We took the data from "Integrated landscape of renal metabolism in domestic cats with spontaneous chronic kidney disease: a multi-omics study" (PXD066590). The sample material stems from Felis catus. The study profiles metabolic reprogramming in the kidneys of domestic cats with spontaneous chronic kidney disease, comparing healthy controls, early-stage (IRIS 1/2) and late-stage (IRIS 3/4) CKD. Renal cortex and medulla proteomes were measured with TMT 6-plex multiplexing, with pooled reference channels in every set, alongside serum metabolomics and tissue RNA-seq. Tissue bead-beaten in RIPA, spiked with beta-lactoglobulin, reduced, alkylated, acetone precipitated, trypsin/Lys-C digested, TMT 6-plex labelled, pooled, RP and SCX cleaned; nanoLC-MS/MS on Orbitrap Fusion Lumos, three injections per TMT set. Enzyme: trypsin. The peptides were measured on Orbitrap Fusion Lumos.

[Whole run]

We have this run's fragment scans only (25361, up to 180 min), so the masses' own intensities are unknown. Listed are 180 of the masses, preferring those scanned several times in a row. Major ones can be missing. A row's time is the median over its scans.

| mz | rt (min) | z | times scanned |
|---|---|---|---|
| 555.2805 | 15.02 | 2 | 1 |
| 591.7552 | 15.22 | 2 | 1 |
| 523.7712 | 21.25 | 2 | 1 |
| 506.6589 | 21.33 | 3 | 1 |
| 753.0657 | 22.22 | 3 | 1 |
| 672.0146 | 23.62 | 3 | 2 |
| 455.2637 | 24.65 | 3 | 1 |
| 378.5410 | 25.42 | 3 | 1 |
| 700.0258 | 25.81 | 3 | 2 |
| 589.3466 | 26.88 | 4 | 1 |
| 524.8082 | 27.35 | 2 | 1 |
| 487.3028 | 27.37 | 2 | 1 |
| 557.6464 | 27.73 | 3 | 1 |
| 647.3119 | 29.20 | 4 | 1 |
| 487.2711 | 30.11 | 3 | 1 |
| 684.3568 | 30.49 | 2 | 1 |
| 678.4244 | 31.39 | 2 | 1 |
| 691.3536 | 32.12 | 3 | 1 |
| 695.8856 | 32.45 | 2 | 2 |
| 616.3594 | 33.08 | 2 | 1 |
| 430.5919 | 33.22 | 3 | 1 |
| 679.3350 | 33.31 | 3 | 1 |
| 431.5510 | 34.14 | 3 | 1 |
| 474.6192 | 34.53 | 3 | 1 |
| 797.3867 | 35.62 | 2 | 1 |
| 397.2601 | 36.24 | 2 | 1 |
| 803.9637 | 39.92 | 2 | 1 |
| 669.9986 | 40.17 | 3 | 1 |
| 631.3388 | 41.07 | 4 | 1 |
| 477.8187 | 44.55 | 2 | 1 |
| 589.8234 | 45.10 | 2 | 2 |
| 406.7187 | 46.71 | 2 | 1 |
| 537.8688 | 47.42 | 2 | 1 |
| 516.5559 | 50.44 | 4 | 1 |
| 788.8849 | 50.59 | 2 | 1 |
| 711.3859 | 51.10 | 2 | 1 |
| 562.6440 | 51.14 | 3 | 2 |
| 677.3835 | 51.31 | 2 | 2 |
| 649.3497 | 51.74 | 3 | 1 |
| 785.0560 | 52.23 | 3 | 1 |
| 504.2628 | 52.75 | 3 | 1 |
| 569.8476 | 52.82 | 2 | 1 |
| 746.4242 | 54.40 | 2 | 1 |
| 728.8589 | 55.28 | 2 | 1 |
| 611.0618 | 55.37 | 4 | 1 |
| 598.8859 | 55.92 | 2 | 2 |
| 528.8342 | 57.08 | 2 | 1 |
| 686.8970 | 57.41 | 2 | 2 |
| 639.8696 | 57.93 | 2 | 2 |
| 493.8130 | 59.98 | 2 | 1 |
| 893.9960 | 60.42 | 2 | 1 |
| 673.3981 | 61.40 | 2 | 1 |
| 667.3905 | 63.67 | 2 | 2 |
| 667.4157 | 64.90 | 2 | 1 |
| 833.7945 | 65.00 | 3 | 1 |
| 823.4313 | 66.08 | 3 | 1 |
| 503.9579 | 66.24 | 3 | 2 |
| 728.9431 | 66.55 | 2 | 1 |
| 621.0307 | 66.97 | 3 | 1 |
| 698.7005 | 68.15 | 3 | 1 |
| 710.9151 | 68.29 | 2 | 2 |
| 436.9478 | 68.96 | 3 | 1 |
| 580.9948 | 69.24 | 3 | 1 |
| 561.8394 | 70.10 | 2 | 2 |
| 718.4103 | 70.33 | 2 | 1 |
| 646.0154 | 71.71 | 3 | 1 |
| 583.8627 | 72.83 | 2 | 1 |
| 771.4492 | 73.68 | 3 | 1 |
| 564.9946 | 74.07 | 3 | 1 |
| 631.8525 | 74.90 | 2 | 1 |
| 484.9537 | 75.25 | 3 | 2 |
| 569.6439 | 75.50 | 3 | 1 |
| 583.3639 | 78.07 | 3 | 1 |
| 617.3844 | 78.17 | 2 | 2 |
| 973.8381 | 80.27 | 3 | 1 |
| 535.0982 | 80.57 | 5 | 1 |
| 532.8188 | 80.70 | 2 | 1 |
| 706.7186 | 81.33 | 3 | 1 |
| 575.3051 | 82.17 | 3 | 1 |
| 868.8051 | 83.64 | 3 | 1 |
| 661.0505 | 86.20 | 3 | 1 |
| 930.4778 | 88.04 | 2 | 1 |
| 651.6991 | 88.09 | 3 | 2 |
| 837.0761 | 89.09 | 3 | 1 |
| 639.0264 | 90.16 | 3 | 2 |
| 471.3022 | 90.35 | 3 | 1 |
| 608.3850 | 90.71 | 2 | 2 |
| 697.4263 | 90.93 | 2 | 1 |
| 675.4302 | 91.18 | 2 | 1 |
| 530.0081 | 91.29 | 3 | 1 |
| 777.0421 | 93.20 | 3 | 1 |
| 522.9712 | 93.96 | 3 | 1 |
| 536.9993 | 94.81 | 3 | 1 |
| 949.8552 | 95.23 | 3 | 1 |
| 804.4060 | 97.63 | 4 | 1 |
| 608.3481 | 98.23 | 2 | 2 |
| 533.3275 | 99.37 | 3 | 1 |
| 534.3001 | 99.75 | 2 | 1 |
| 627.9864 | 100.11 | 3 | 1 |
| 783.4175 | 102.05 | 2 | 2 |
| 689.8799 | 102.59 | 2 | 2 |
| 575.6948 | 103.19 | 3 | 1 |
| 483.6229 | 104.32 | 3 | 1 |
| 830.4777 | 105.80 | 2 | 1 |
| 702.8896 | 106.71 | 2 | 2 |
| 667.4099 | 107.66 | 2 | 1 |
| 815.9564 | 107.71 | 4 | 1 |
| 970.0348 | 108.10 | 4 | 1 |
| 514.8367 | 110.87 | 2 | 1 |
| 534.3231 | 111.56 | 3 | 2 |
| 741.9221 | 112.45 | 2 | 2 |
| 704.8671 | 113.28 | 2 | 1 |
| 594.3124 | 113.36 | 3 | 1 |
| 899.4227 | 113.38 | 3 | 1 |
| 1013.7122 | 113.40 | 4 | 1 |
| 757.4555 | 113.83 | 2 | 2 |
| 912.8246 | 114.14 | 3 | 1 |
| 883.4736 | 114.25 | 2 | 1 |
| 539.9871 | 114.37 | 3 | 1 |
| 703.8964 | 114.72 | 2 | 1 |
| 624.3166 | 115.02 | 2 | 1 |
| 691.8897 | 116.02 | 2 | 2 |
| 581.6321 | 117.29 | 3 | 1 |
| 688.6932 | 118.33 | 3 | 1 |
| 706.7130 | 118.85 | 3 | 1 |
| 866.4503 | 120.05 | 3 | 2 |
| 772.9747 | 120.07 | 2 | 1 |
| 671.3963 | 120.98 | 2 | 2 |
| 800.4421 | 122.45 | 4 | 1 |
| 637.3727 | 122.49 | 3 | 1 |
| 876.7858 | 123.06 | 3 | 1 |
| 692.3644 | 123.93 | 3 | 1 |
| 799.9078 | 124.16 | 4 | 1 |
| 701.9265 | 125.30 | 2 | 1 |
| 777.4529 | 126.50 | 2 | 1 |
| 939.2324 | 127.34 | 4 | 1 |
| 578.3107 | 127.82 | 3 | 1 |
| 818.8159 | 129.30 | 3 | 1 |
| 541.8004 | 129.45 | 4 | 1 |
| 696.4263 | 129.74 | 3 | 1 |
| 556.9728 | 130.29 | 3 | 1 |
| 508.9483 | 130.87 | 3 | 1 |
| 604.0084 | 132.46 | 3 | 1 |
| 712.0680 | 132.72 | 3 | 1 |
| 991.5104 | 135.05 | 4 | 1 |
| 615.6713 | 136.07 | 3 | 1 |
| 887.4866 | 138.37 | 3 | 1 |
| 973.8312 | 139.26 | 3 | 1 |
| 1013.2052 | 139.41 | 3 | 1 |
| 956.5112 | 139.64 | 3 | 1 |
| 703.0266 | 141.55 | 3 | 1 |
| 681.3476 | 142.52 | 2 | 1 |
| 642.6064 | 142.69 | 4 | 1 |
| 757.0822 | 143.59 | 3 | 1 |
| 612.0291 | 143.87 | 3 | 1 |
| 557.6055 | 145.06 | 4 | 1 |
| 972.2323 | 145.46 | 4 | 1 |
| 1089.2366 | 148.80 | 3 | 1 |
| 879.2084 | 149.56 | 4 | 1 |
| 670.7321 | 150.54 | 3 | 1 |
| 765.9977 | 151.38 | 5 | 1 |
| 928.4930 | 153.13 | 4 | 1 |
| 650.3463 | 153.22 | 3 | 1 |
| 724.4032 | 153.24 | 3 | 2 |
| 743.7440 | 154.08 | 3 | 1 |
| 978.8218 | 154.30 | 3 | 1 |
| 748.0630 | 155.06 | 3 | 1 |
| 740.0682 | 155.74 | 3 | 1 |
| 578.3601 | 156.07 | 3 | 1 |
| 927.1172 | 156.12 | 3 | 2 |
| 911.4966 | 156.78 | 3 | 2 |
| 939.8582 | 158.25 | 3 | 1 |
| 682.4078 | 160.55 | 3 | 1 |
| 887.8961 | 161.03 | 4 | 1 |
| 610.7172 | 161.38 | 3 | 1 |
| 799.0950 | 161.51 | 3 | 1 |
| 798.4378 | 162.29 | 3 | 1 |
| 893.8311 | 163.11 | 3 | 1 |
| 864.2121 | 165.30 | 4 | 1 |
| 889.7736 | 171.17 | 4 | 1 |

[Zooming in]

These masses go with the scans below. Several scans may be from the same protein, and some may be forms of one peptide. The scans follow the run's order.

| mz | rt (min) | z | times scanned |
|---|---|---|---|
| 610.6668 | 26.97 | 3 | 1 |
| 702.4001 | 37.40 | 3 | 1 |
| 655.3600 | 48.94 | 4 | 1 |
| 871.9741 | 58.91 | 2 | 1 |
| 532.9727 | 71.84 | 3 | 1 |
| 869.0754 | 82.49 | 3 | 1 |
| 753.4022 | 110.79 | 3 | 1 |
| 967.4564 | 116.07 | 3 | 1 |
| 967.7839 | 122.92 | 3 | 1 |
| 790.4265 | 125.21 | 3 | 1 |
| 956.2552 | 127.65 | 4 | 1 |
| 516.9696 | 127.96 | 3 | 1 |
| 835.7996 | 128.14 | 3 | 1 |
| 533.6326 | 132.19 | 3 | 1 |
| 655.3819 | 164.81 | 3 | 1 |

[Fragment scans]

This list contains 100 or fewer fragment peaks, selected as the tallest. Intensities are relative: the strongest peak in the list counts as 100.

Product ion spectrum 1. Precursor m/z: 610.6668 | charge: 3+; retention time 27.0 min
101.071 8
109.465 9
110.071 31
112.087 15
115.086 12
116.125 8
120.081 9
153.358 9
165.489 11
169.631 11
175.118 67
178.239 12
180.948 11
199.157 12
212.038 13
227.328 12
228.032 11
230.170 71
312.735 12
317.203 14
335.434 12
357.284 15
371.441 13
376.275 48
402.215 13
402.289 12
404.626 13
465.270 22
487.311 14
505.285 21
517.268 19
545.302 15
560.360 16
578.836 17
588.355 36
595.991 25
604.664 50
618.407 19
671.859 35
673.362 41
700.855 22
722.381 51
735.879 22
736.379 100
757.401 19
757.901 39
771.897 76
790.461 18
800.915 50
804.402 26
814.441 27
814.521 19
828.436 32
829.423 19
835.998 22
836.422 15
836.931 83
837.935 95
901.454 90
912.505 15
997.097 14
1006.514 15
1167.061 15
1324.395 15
Peptide matches:
1. (tmt)-SIGTANRPMGAGEALR | 0.99
Protein: Interleukin enhancer binding factor 3 (ILF3, A0ABI7Y6I6)
Fragment assignments:
175.118: y1
545.302: y5
673.362: y7
804.402: y8
901.454: y9
700.855: y14²⁺
757.401: y15²⁺
317.203: b1
487.311: b3
588.355: b4
465.270: b7²⁺
671.859: b12²⁺
736.379: b13²⁺
771.897: b14²⁺
828.436: b15²⁺
912.505: b7-NH3
505.285: b8-NH3²⁺
402.289: a2
560.360: a4
604.664: parent-H2O³⁺
112.087: imm(R-NH3)
230.170: cleaved tag

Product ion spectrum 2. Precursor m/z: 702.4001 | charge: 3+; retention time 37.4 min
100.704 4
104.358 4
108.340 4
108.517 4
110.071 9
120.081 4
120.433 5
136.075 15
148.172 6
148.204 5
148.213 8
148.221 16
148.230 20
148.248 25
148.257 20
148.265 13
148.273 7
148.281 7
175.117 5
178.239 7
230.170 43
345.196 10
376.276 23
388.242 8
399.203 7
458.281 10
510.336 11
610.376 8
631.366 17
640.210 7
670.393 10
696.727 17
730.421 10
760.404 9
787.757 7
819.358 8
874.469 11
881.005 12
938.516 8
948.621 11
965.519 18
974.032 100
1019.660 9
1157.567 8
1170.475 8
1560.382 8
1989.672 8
Peptide matches:
1. (tmt)-DISTNYYASQK(tmt)K(tmt) | 0.99
Protein: Histidine kinase/HSP90-like ATPase domain-containing protein (HSP90B1, A0ABI7Y6V5)
Fragment assignments:
376.276: y1
948.621: y4
1019.660: y5
510.336: y5²⁺
730.421: y8²⁺
881.005: y11²⁺
345.196: b1
458.281: b2
760.404: b5
1157.567: b8
696.727: parent-NH3³⁺
136.075: imm(Y)
230.170: cleaved tag

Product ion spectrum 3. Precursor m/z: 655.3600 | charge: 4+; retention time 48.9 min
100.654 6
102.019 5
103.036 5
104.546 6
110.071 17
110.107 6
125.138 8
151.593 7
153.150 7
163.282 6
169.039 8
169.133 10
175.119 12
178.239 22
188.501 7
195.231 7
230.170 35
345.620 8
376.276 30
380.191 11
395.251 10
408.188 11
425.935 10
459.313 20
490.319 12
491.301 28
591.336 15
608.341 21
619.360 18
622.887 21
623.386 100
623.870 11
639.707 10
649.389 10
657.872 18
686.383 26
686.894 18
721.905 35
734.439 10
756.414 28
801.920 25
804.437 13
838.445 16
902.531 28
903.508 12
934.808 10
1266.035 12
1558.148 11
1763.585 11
Peptide matches:
1. (tmt)-SK(tmt)DPNSQVGAC(cam)IVNAENK(tmt) | 0.99
Protein: dCMP deaminase (DCTD, A0ABI7WZC6)
Fragment assignments:
376.276: y1
490.319: y2
619.360: y3
804.437: y5
903.508: y6
395.251: b3²⁺
608.341: b7²⁺
657.872: b8²⁺
686.383: b9²⁺
721.905: b10²⁺
801.920: b11²⁺
230.170: cleaved tag

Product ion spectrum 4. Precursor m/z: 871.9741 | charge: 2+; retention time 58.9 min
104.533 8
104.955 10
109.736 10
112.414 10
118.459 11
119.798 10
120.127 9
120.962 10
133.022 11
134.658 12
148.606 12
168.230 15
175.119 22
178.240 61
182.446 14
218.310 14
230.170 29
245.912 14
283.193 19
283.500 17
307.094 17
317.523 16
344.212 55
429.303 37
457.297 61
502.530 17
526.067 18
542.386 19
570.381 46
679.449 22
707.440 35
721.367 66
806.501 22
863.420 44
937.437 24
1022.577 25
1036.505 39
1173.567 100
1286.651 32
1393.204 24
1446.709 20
Peptide matches:
1. (tmt)-NLLHVTDTGVGMTR | 0.99
Protein: Histidine kinase/HSP90-like ATPase domain-containing protein (HSP90B1, A0ABI7Y6V5)
Fragment assignments:
175.119: y1
721.367: y7
937.437: y9
1036.505: y10
1173.567: y11
1286.651: y12
344.212: b1
457.297: b2
570.381: b3
707.440: b4
806.501: b5
1022.577: b7
429.303: a2
542.386: a3
679.449: a4
230.170: cleaved tag

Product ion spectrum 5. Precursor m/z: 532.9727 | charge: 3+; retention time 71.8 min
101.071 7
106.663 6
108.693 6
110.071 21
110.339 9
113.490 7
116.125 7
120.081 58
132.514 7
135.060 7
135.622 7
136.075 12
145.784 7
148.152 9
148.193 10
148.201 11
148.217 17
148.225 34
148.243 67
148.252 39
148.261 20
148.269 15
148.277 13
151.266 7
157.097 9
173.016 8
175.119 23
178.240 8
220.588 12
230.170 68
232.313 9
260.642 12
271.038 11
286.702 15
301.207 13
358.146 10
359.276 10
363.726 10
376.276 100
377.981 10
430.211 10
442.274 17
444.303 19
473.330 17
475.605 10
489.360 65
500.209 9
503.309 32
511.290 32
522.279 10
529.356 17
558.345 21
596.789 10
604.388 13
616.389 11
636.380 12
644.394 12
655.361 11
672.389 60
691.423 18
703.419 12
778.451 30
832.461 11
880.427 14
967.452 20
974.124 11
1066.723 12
Peptide matches:
1. (tmt)-TINNFSSDIK(tmt) | 0.99
Protein: Plastin 1 (PLS1, A0ABI7YV17)
Fragment assignments:
376.276: y1
489.360: y2
604.388: y3
691.423: y4
778.451: y5
444.303: b2
558.345: b3
672.389: b4
655.361: b4-NH3
644.394: a4
120.081: imm(F)
230.170: cleaved tag

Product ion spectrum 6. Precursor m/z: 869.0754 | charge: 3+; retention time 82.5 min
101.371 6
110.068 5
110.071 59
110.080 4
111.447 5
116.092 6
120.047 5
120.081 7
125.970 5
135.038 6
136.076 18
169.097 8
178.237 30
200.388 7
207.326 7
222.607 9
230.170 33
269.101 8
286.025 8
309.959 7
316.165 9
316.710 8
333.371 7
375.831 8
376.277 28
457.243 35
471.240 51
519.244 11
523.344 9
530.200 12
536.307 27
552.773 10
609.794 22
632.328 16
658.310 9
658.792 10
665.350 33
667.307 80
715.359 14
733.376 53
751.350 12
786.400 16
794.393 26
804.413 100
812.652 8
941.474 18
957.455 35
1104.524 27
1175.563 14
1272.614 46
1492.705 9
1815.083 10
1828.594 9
Peptide matches:
1. (tmt)-EC(cam)LTAHYNDPAFYEEC(cam)K(tmt) | 0.99
Protein: C-X9-C motif containing 1 (A0ABI7XAB1)
Fragment assignments:
376.277: y1
536.307: y2
665.350: y3
794.393: y4
957.455: y5
1175.563: y7
1272.614: y8
519.244: b2
632.328: b3
733.376: b4
804.413: b5
941.474: b6
471.240: b6²⁺
552.773: b7²⁺
609.794: b8²⁺
667.307: b9²⁺
751.350: b11²⁺
786.400: b5-H2O
658.792: b9-NH3²⁺
169.097: internal-PA
316.165: internal-PAF
530.200: internal-HYND
110.071: imm(H)
120.081: imm(F)
136.076: imm(Y)
230.170: cleaved tag

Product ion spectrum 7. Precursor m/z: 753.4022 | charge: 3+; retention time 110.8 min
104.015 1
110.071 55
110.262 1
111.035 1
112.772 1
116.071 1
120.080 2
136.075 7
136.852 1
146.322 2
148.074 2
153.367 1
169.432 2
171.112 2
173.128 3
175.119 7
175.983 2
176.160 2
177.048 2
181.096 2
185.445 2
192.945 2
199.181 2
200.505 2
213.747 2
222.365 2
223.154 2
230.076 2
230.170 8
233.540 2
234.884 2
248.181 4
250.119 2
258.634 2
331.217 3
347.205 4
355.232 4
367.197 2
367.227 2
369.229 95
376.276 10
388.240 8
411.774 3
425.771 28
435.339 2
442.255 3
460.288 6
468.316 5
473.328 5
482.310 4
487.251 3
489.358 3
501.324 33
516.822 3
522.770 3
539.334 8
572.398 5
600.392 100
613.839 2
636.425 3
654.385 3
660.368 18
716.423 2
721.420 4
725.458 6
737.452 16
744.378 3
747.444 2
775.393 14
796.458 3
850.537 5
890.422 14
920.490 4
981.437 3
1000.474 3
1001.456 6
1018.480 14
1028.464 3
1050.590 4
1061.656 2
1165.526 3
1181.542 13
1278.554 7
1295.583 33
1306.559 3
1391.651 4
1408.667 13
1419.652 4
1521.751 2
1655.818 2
Peptide matches:
1. (tmt)-SAIVHLINYQDDAELATR | 0.99
Protein: Junction plakoglobin (JUP, A0ABI8A071)
Fragment assignments:
175.119: y1
347.205: y3
460.288: y4
660.368: y6
775.393: y7
890.422: y8
1018.480: y9
1181.542: y10
1295.583: y11
1408.667: y12
1521.751: y13
388.240: b2
501.324: b3
600.392: b4
737.452: b5
369.229: b5²⁺
850.537: b6
425.771: b6²⁺
482.310: b7²⁺
539.334: b8²⁺
1000.474: y9-H2O
1001.456: y9-NH3
1278.554: y11-NH3
1391.651: y12-NH3
473.328: a3
572.398: a4
110.071: imm(H)
136.075: imm(Y)
230.170: cleaved tag

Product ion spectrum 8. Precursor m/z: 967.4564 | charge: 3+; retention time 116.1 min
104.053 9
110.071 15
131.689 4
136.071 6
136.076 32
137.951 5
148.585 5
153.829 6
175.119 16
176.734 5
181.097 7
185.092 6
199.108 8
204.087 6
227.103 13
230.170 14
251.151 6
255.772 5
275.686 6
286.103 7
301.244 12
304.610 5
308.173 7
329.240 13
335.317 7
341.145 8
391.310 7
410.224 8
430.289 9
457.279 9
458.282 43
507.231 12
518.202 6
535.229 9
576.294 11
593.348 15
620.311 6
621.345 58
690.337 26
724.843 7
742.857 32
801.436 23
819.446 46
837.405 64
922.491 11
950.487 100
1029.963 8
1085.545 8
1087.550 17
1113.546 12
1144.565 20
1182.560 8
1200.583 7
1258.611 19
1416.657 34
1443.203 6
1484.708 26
Peptide matches:
1. (tmt)-VEYPTMYSTDPENGHLFNC(cam)IQR | 0.99
Protein: Microsomal glutathione S-transferase 3 (MGST3, A0ABI7W1S3)
Fragment assignments:
175.119: y1
576.294: y4
690.337: y5
837.405: y6
1087.550: y8
1144.565: y9
1258.611: y10
1484.708: y12
742.857: y12²⁺
329.240: b1
458.282: b2
621.345: b3
819.446: b5
950.487: b6
1113.546: b7
1200.583: b8
1416.657: b10
801.436: b5-H2O
301.244: a1
430.289: a2
593.348: a3
922.491: a6
181.097: internal-PT-H2O
199.108: internal-PT
227.103: internal-PE
251.151: internal-HL
308.173: internal-GHL
341.145: internal-PEN
535.229: internal-PENGH
104.053: imm(M)
110.071: imm(H)
136.076: imm(Y)
230.170: cleaved tag

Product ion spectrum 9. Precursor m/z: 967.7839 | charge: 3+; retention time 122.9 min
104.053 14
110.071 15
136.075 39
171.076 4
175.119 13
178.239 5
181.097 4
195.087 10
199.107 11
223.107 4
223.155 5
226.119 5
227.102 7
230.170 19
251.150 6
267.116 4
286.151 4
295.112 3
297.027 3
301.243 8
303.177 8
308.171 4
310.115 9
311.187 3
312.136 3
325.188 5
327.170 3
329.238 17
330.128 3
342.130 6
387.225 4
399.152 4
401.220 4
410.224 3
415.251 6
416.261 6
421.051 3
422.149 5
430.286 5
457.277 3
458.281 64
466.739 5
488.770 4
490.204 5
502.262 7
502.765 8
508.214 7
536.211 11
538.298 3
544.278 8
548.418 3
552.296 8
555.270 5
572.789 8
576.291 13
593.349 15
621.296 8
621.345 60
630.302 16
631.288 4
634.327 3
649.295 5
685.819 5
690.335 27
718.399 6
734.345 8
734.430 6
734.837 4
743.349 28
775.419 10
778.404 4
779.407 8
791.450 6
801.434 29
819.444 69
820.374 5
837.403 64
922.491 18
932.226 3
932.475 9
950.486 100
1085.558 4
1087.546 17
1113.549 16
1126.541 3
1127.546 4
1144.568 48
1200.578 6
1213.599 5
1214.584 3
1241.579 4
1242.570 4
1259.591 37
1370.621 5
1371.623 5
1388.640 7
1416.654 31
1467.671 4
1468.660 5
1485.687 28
Compared with scan 8, this peptide measures about 0.98 Da heavier. The peaks in common include that scan's b8, b10, y1, y4, y5, y6, y8 and y9. Moved by the same mass, divided by the ion's charge: that scan's y10 to 1259.591, y12 to 1485.687, y12²⁺ to 743.349.
Peptide matches:
1. (tmt)-VEYPTMYSTDPEN(deam)GHLFNC(cam)IQR | 0.99
Protein: Microsomal glutathione S-transferase 3 (MGST3, A0ABI7W1S3)
Fragment assignments:
175.119: y1
303.177: y2
416.261: y3
576.291: y4
690.335: y5
837.403: y6
1087.546: y8
544.278: y8²⁺
1144.568: y9
572.789: y9²⁺
1259.591: y10
630.302: y10²⁺
1388.640: y11
1485.687: y12
743.349: y12²⁺
329.238: b1
458.281: b2
621.345: b3
718.399: b4
819.444: b5
950.486: b6
1113.549: b7
1200.578: b8
1416.654: b10
286.151: y2-NH3
820.374: y6-NH3
1127.546: y9-NH3
1242.570: y10-NH3
1370.621: y11-H2O
1371.623: y11-NH3
685.819: y11-H2O²⁺
1467.671: y12-H2O
1468.660: y12-NH3
734.345: y12-H2O²⁺
734.837: y12-NH3²⁺
801.434: b5-H2O
932.475: b6-H2O
301.243: a1
430.286: a2
593.349: a3
791.450: a5
922.491: a6
1085.558: a7
181.097: internal-PT-H2O
195.087: internal-GH
199.107: internal-PT
223.155: internal-HL-CO
227.102: internal-PE
251.150: internal-HL
267.116: internal-MY-CO
295.112: internal-MY
308.171: internal-GHL
310.115: internal-N(deam)GH
342.130: internal-DPE
399.152: internal-PEN(deam)G
422.149: internal-FNC(cam)
536.211: internal-PEN(deam)GH
649.295: internal-PEN(deam)GHL
104.053: imm(M)
110.071: imm(H)
136.075: imm(Y)
230.170: cleaved tag

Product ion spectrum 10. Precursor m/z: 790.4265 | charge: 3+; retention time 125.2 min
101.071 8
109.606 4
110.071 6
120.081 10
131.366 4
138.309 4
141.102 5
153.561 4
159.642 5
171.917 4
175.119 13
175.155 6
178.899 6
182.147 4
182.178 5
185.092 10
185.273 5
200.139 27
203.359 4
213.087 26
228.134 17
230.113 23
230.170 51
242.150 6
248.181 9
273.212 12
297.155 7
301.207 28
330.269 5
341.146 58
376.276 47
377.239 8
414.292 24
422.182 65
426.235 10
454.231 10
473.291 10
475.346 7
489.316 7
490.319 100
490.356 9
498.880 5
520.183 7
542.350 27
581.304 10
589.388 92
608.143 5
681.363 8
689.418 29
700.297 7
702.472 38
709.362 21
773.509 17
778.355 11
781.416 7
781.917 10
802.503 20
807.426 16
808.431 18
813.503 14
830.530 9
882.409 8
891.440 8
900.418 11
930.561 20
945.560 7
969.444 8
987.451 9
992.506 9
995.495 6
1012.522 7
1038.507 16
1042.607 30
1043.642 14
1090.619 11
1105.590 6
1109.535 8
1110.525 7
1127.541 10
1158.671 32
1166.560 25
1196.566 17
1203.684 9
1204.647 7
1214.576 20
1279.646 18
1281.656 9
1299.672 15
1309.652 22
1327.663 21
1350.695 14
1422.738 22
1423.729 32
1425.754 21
Peptide matches:
1. NLSLSGHVGFDSLPDQLVNK(tmt) | 0.99
Protein: Septin 11 (SEPTIN11, A0ABI8A0Q8)
Fragment assignments:
376.276: y1
490.319: y2
589.388: y3
702.472: y4
830.530: y5
945.560: y6
1042.607: y7
228.134: b2
709.362: b7
808.431: b8
1012.522: b10
1127.541: b11
1214.576: b12
1327.663: b13
813.503: y5-NH3
297.155: b3-H2O
995.495: b10-NH3
1109.535: b11-H2O
1110.525: b11-NH3
1196.566: b12-H2O
1309.652: b13-H2O
200.139: a2
681.363: a7
1299.672: a13
341.146: internal-PDQ
454.231: internal-LPDQ
101.071: imm(Q)
110.071: imm(H)
120.081: imm(F)
230.170: cleaved tag

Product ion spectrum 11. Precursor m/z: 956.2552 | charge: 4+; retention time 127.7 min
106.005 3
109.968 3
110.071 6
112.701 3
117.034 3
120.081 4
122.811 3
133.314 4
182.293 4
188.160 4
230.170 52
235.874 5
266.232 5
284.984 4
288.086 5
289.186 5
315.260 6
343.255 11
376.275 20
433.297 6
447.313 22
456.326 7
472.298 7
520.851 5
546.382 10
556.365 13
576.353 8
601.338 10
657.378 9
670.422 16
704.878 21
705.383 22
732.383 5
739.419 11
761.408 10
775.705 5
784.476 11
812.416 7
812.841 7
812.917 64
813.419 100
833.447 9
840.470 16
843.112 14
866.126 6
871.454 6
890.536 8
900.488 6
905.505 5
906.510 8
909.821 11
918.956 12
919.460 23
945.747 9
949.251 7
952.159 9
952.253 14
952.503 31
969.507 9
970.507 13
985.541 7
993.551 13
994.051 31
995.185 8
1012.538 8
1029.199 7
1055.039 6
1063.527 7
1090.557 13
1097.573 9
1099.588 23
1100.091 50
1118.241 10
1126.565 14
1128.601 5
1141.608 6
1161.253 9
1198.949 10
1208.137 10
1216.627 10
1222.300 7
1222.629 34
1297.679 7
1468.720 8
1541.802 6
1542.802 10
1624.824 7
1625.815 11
Peptide matches:
1. (tmt)-LEEMGFK(tmt)DTDPDSK(tmt)PFSLQETYEAK(tmt) | 0.99
Protein: Septin 11 (SEPTIN11, A0ABI8A0Q8)
Fragment assignments:
376.275: y1
447.313: y2
576.353: y3
739.419: y4
840.470: y5
969.507: y6
1097.573: y7
1297.679: y9
1541.802: y11
993.551: y13²⁺
1099.588: y15²⁺
343.255: b1
472.298: b2
601.338: b3
732.383: b4
704.878: b8²⁺
1624.824: b10
812.917: b10²⁺
918.956: b12²⁺
871.454: b17³⁺
315.260: a1
657.378: internal-PDSK(tmt)
120.081: imm(F)
230.170: cleaved tag
705.383: b8²⁺ iso1
813.419: b10²⁺ iso1
919.460: b12²⁺ iso1
1100.091: y15²⁺ iso1
1542.802: y11 iso1
1625.815: b10 iso1

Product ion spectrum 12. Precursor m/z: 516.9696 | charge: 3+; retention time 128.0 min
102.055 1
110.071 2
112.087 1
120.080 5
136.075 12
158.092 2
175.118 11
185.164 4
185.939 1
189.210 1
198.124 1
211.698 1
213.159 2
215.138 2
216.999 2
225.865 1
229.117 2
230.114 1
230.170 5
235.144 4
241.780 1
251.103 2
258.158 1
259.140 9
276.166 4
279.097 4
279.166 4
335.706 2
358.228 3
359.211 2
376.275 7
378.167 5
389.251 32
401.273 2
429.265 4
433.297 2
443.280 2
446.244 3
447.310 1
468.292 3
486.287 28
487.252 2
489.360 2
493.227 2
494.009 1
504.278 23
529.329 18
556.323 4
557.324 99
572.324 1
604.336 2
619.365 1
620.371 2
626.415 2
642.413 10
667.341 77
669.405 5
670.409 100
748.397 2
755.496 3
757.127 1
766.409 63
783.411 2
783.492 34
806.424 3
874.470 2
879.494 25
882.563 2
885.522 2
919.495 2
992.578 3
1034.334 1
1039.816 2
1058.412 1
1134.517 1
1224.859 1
Peptide matches:
1. (tmt)-GAAGALLVYDITR | 0.99
Protein: RAB2A, member RAS oncogene family (ATP5MC3, A0ABI7WBV7)
Fragment assignments:
175.118: y1
276.166: y2
389.251: y3
504.278: y4
667.341: y5
766.409: y6
879.494: y7
992.578: y8
358.228: b2
429.265: b3
486.287: b4
557.324: b5
670.409: b6
783.492: b7
882.563: b8
158.092: y1-NH3
258.158: y2-H2O
259.140: y2-NH3
487.252: y4-NH3
748.397: y6-H2O
401.273: a3
529.329: a5
642.413: a6
755.496: a7
185.164: internal-LV-CO
213.159: internal-LV
215.138: internal-IT
229.117: internal-DI
251.103: internal-YD-CO
279.097: internal-YD
378.167: internal-VYD
493.227: internal-YDIT
112.087: imm(R-NH3)
136.075: imm(Y)
230.170: cleaved tag

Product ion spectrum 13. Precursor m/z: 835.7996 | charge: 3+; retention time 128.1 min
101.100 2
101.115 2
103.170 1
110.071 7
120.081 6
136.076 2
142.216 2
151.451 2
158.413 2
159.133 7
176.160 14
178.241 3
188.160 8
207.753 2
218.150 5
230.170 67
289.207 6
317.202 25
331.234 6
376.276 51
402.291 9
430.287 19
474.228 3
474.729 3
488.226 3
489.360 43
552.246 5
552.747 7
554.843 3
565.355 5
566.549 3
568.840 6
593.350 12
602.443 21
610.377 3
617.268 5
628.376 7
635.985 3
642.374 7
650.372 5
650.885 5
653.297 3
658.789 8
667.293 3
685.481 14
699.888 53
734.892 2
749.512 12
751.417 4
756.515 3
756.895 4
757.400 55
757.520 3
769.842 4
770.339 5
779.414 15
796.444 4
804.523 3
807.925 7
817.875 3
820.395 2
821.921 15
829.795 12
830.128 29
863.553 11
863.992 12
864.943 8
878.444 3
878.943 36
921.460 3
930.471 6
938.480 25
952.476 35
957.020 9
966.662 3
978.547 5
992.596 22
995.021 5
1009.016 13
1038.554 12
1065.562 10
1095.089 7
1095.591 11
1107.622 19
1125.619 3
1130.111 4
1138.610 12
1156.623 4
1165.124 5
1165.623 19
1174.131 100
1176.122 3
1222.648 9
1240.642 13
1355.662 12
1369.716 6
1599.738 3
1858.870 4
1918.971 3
Peptide matches:
1. (tmt)-SIYGEK(tmt)FDDENFILK(tmt) | 0.99
Protein: Peptidyl-prolyl cis-trans isomerase A (PPIA, Q8HXS3)
Fragment assignments:
376.276: y1
489.360: y2
602.443: y3
749.512: y4
863.553: y5
992.596: y6
1107.622: y7
1222.648: y8
1369.716: y9
863.992: y10²⁺
957.020: y12²⁺
1038.554: y13²⁺
1095.089: y14²⁺
317.202: b1
430.287: b2
593.350: b3
650.372: b4
779.414: b5
568.840: b6²⁺
642.374: b7²⁺
699.888: b8²⁺
757.400: b9²⁺
821.921: b10²⁺
878.943: b11²⁺
952.476: b12²⁺
1009.016: b13²⁺
1065.562: b14²⁺
289.207: a1
402.291: a2
565.355: a3
751.417: a5
829.795: parent-H2O³⁺
830.128: parent-NH3³⁺
120.081: imm(F)
136.076: imm(Y)
230.170: cleaved tag
1095.591: y14²⁺ iso1

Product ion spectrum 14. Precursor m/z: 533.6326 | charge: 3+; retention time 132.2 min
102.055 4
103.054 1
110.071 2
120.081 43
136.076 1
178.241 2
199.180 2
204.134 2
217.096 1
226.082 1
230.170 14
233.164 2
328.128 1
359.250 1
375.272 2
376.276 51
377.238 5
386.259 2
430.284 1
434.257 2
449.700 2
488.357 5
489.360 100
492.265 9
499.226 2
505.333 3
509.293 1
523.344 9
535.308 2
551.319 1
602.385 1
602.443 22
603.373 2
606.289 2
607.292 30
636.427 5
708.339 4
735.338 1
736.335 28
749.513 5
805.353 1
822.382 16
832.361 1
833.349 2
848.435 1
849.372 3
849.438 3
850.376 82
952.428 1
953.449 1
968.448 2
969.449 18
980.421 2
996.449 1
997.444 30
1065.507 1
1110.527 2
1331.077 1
Compared with scan 13, this peptide measures about 906.50 Da lighter. Recurring here: scan 13's y1, y2, y3 and y4.
Peptide matches:
1. (tmt)-FDDENFILK(tmt) | 0.99
Protein: Peptidyl-prolyl cis-trans isomerase A (PPIA, Q8HXS3)
Fragment assignments:
376.276: y1
489.360: y2
602.443: y3
749.513: y4
377.238: b1
492.265: b2
607.292: b3
736.335: b4
850.376: b5
997.444: b6
1110.527: b7
359.250: y1-NH3
832.361: b5-H2O
833.349: b5-NH3
980.421: b6-NH3
708.339: a4
822.382: a5
969.449: a6
102.055: imm(E)
120.081: imm(F)
230.170: cleaved tag

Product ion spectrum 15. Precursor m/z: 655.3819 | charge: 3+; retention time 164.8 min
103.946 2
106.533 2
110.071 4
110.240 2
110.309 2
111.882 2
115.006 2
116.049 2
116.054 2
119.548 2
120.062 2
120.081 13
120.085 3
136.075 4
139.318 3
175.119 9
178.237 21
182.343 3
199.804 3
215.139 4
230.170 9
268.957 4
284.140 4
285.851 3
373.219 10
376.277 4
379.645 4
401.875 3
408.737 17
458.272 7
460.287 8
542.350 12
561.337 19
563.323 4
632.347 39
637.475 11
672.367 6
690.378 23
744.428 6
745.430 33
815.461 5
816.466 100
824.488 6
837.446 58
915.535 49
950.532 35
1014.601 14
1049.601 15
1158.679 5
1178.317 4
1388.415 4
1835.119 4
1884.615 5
Peptide matches:
1. (tmt)-TVSDLAVVLFETATLR | 0.99
Protein: Histidine kinase/HSP90-like ATPase domain-containing protein (HSP90B1, A0ABI7Y6V5)
Fragment assignments:
175.119: y1
460.287: y4
561.337: y5
690.378: y6
837.446: y7
950.532: y8
1049.601: y9
632.347: b4
745.430: b5
816.466: b6
915.535: b7
1014.601: b8
672.367: y6-H2O
215.139: internal-TL
120.081: imm(F)
230.170: cleaved tag

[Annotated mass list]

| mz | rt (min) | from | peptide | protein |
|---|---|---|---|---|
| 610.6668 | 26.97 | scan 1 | (tmt)-SIGTANRPMGAGEALR | ILF3 |
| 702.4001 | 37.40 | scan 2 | (tmt)-DISTNYYASQK(tmt)K(tmt) | HSP90B1 |
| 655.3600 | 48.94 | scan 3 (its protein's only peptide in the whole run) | (tmt)-SK(tmt)DPNSQVGAC(cam)IVNAENK(tmt) | DCTD (rests on one peptide) |
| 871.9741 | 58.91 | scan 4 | (tmt)-NLLHVTDTGVGMTR | HSP90B1 |
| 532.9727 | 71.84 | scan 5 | (tmt)-TINNFSSDIK(tmt) | PLS1 |
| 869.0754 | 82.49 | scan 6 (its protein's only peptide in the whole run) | (tmt)-EC(cam)LTAHYNDPAFYEEC(cam)K(tmt) | C-X9-C motif containing 1 (A0ABI7XAB1) (rests on one peptide) |
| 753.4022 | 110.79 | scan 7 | (tmt)-SAIVHLINYQDDAELATR | JUP |
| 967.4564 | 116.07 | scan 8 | (tmt)-VEYPTMYSTDPENGHLFNC(cam)IQR | MGST3 |
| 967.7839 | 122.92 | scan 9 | (tmt)-VEYPTMYSTDPEN(deam)GHLFNC(cam)IQR | MGST3 |
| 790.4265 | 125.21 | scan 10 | NLSLSGHVGFDSLPDQLVNK(tmt) | SEPTIN11 |
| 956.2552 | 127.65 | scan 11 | (tmt)-LEEMGFK(tmt)DTDPDSK(tmt)PFSLQETYEAK(tmt) | SEPTIN11 |
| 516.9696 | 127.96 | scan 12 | (tmt)-GAAGALLVYDITR | ATP5MC3 |
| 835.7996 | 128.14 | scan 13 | (tmt)-SIYGEK(tmt)FDDENFILK(tmt) | PPIA |
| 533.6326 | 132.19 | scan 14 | (tmt)-FDDENFILK(tmt) | PPIA |
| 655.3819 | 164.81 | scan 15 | (tmt)-TVSDLAVVLFETATLR | HSP90B1 |

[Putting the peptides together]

- Scans 2, 4 and 15: 3 peptides of Histidine kinase/HSP90-like ATPase domain-containing protein (HSP90B1, A0ABI7Y6V5). These scans cover residues 59-72, 588-599 and 625-640 of its 720 residues.
- Scans 10 and 11: 2 peptides of Septin 11 (SEPTIN11, A0ABI8A0Q8). These scans cover residues 172-191 and 459-483 of its 586 residues.
- Scans 13 and 14: 2 peptides of Peptidyl-prolyl cis-trans isomerase A (PPIA, Q8HXS3). These scans cover residues 77-91 of its 164 residues.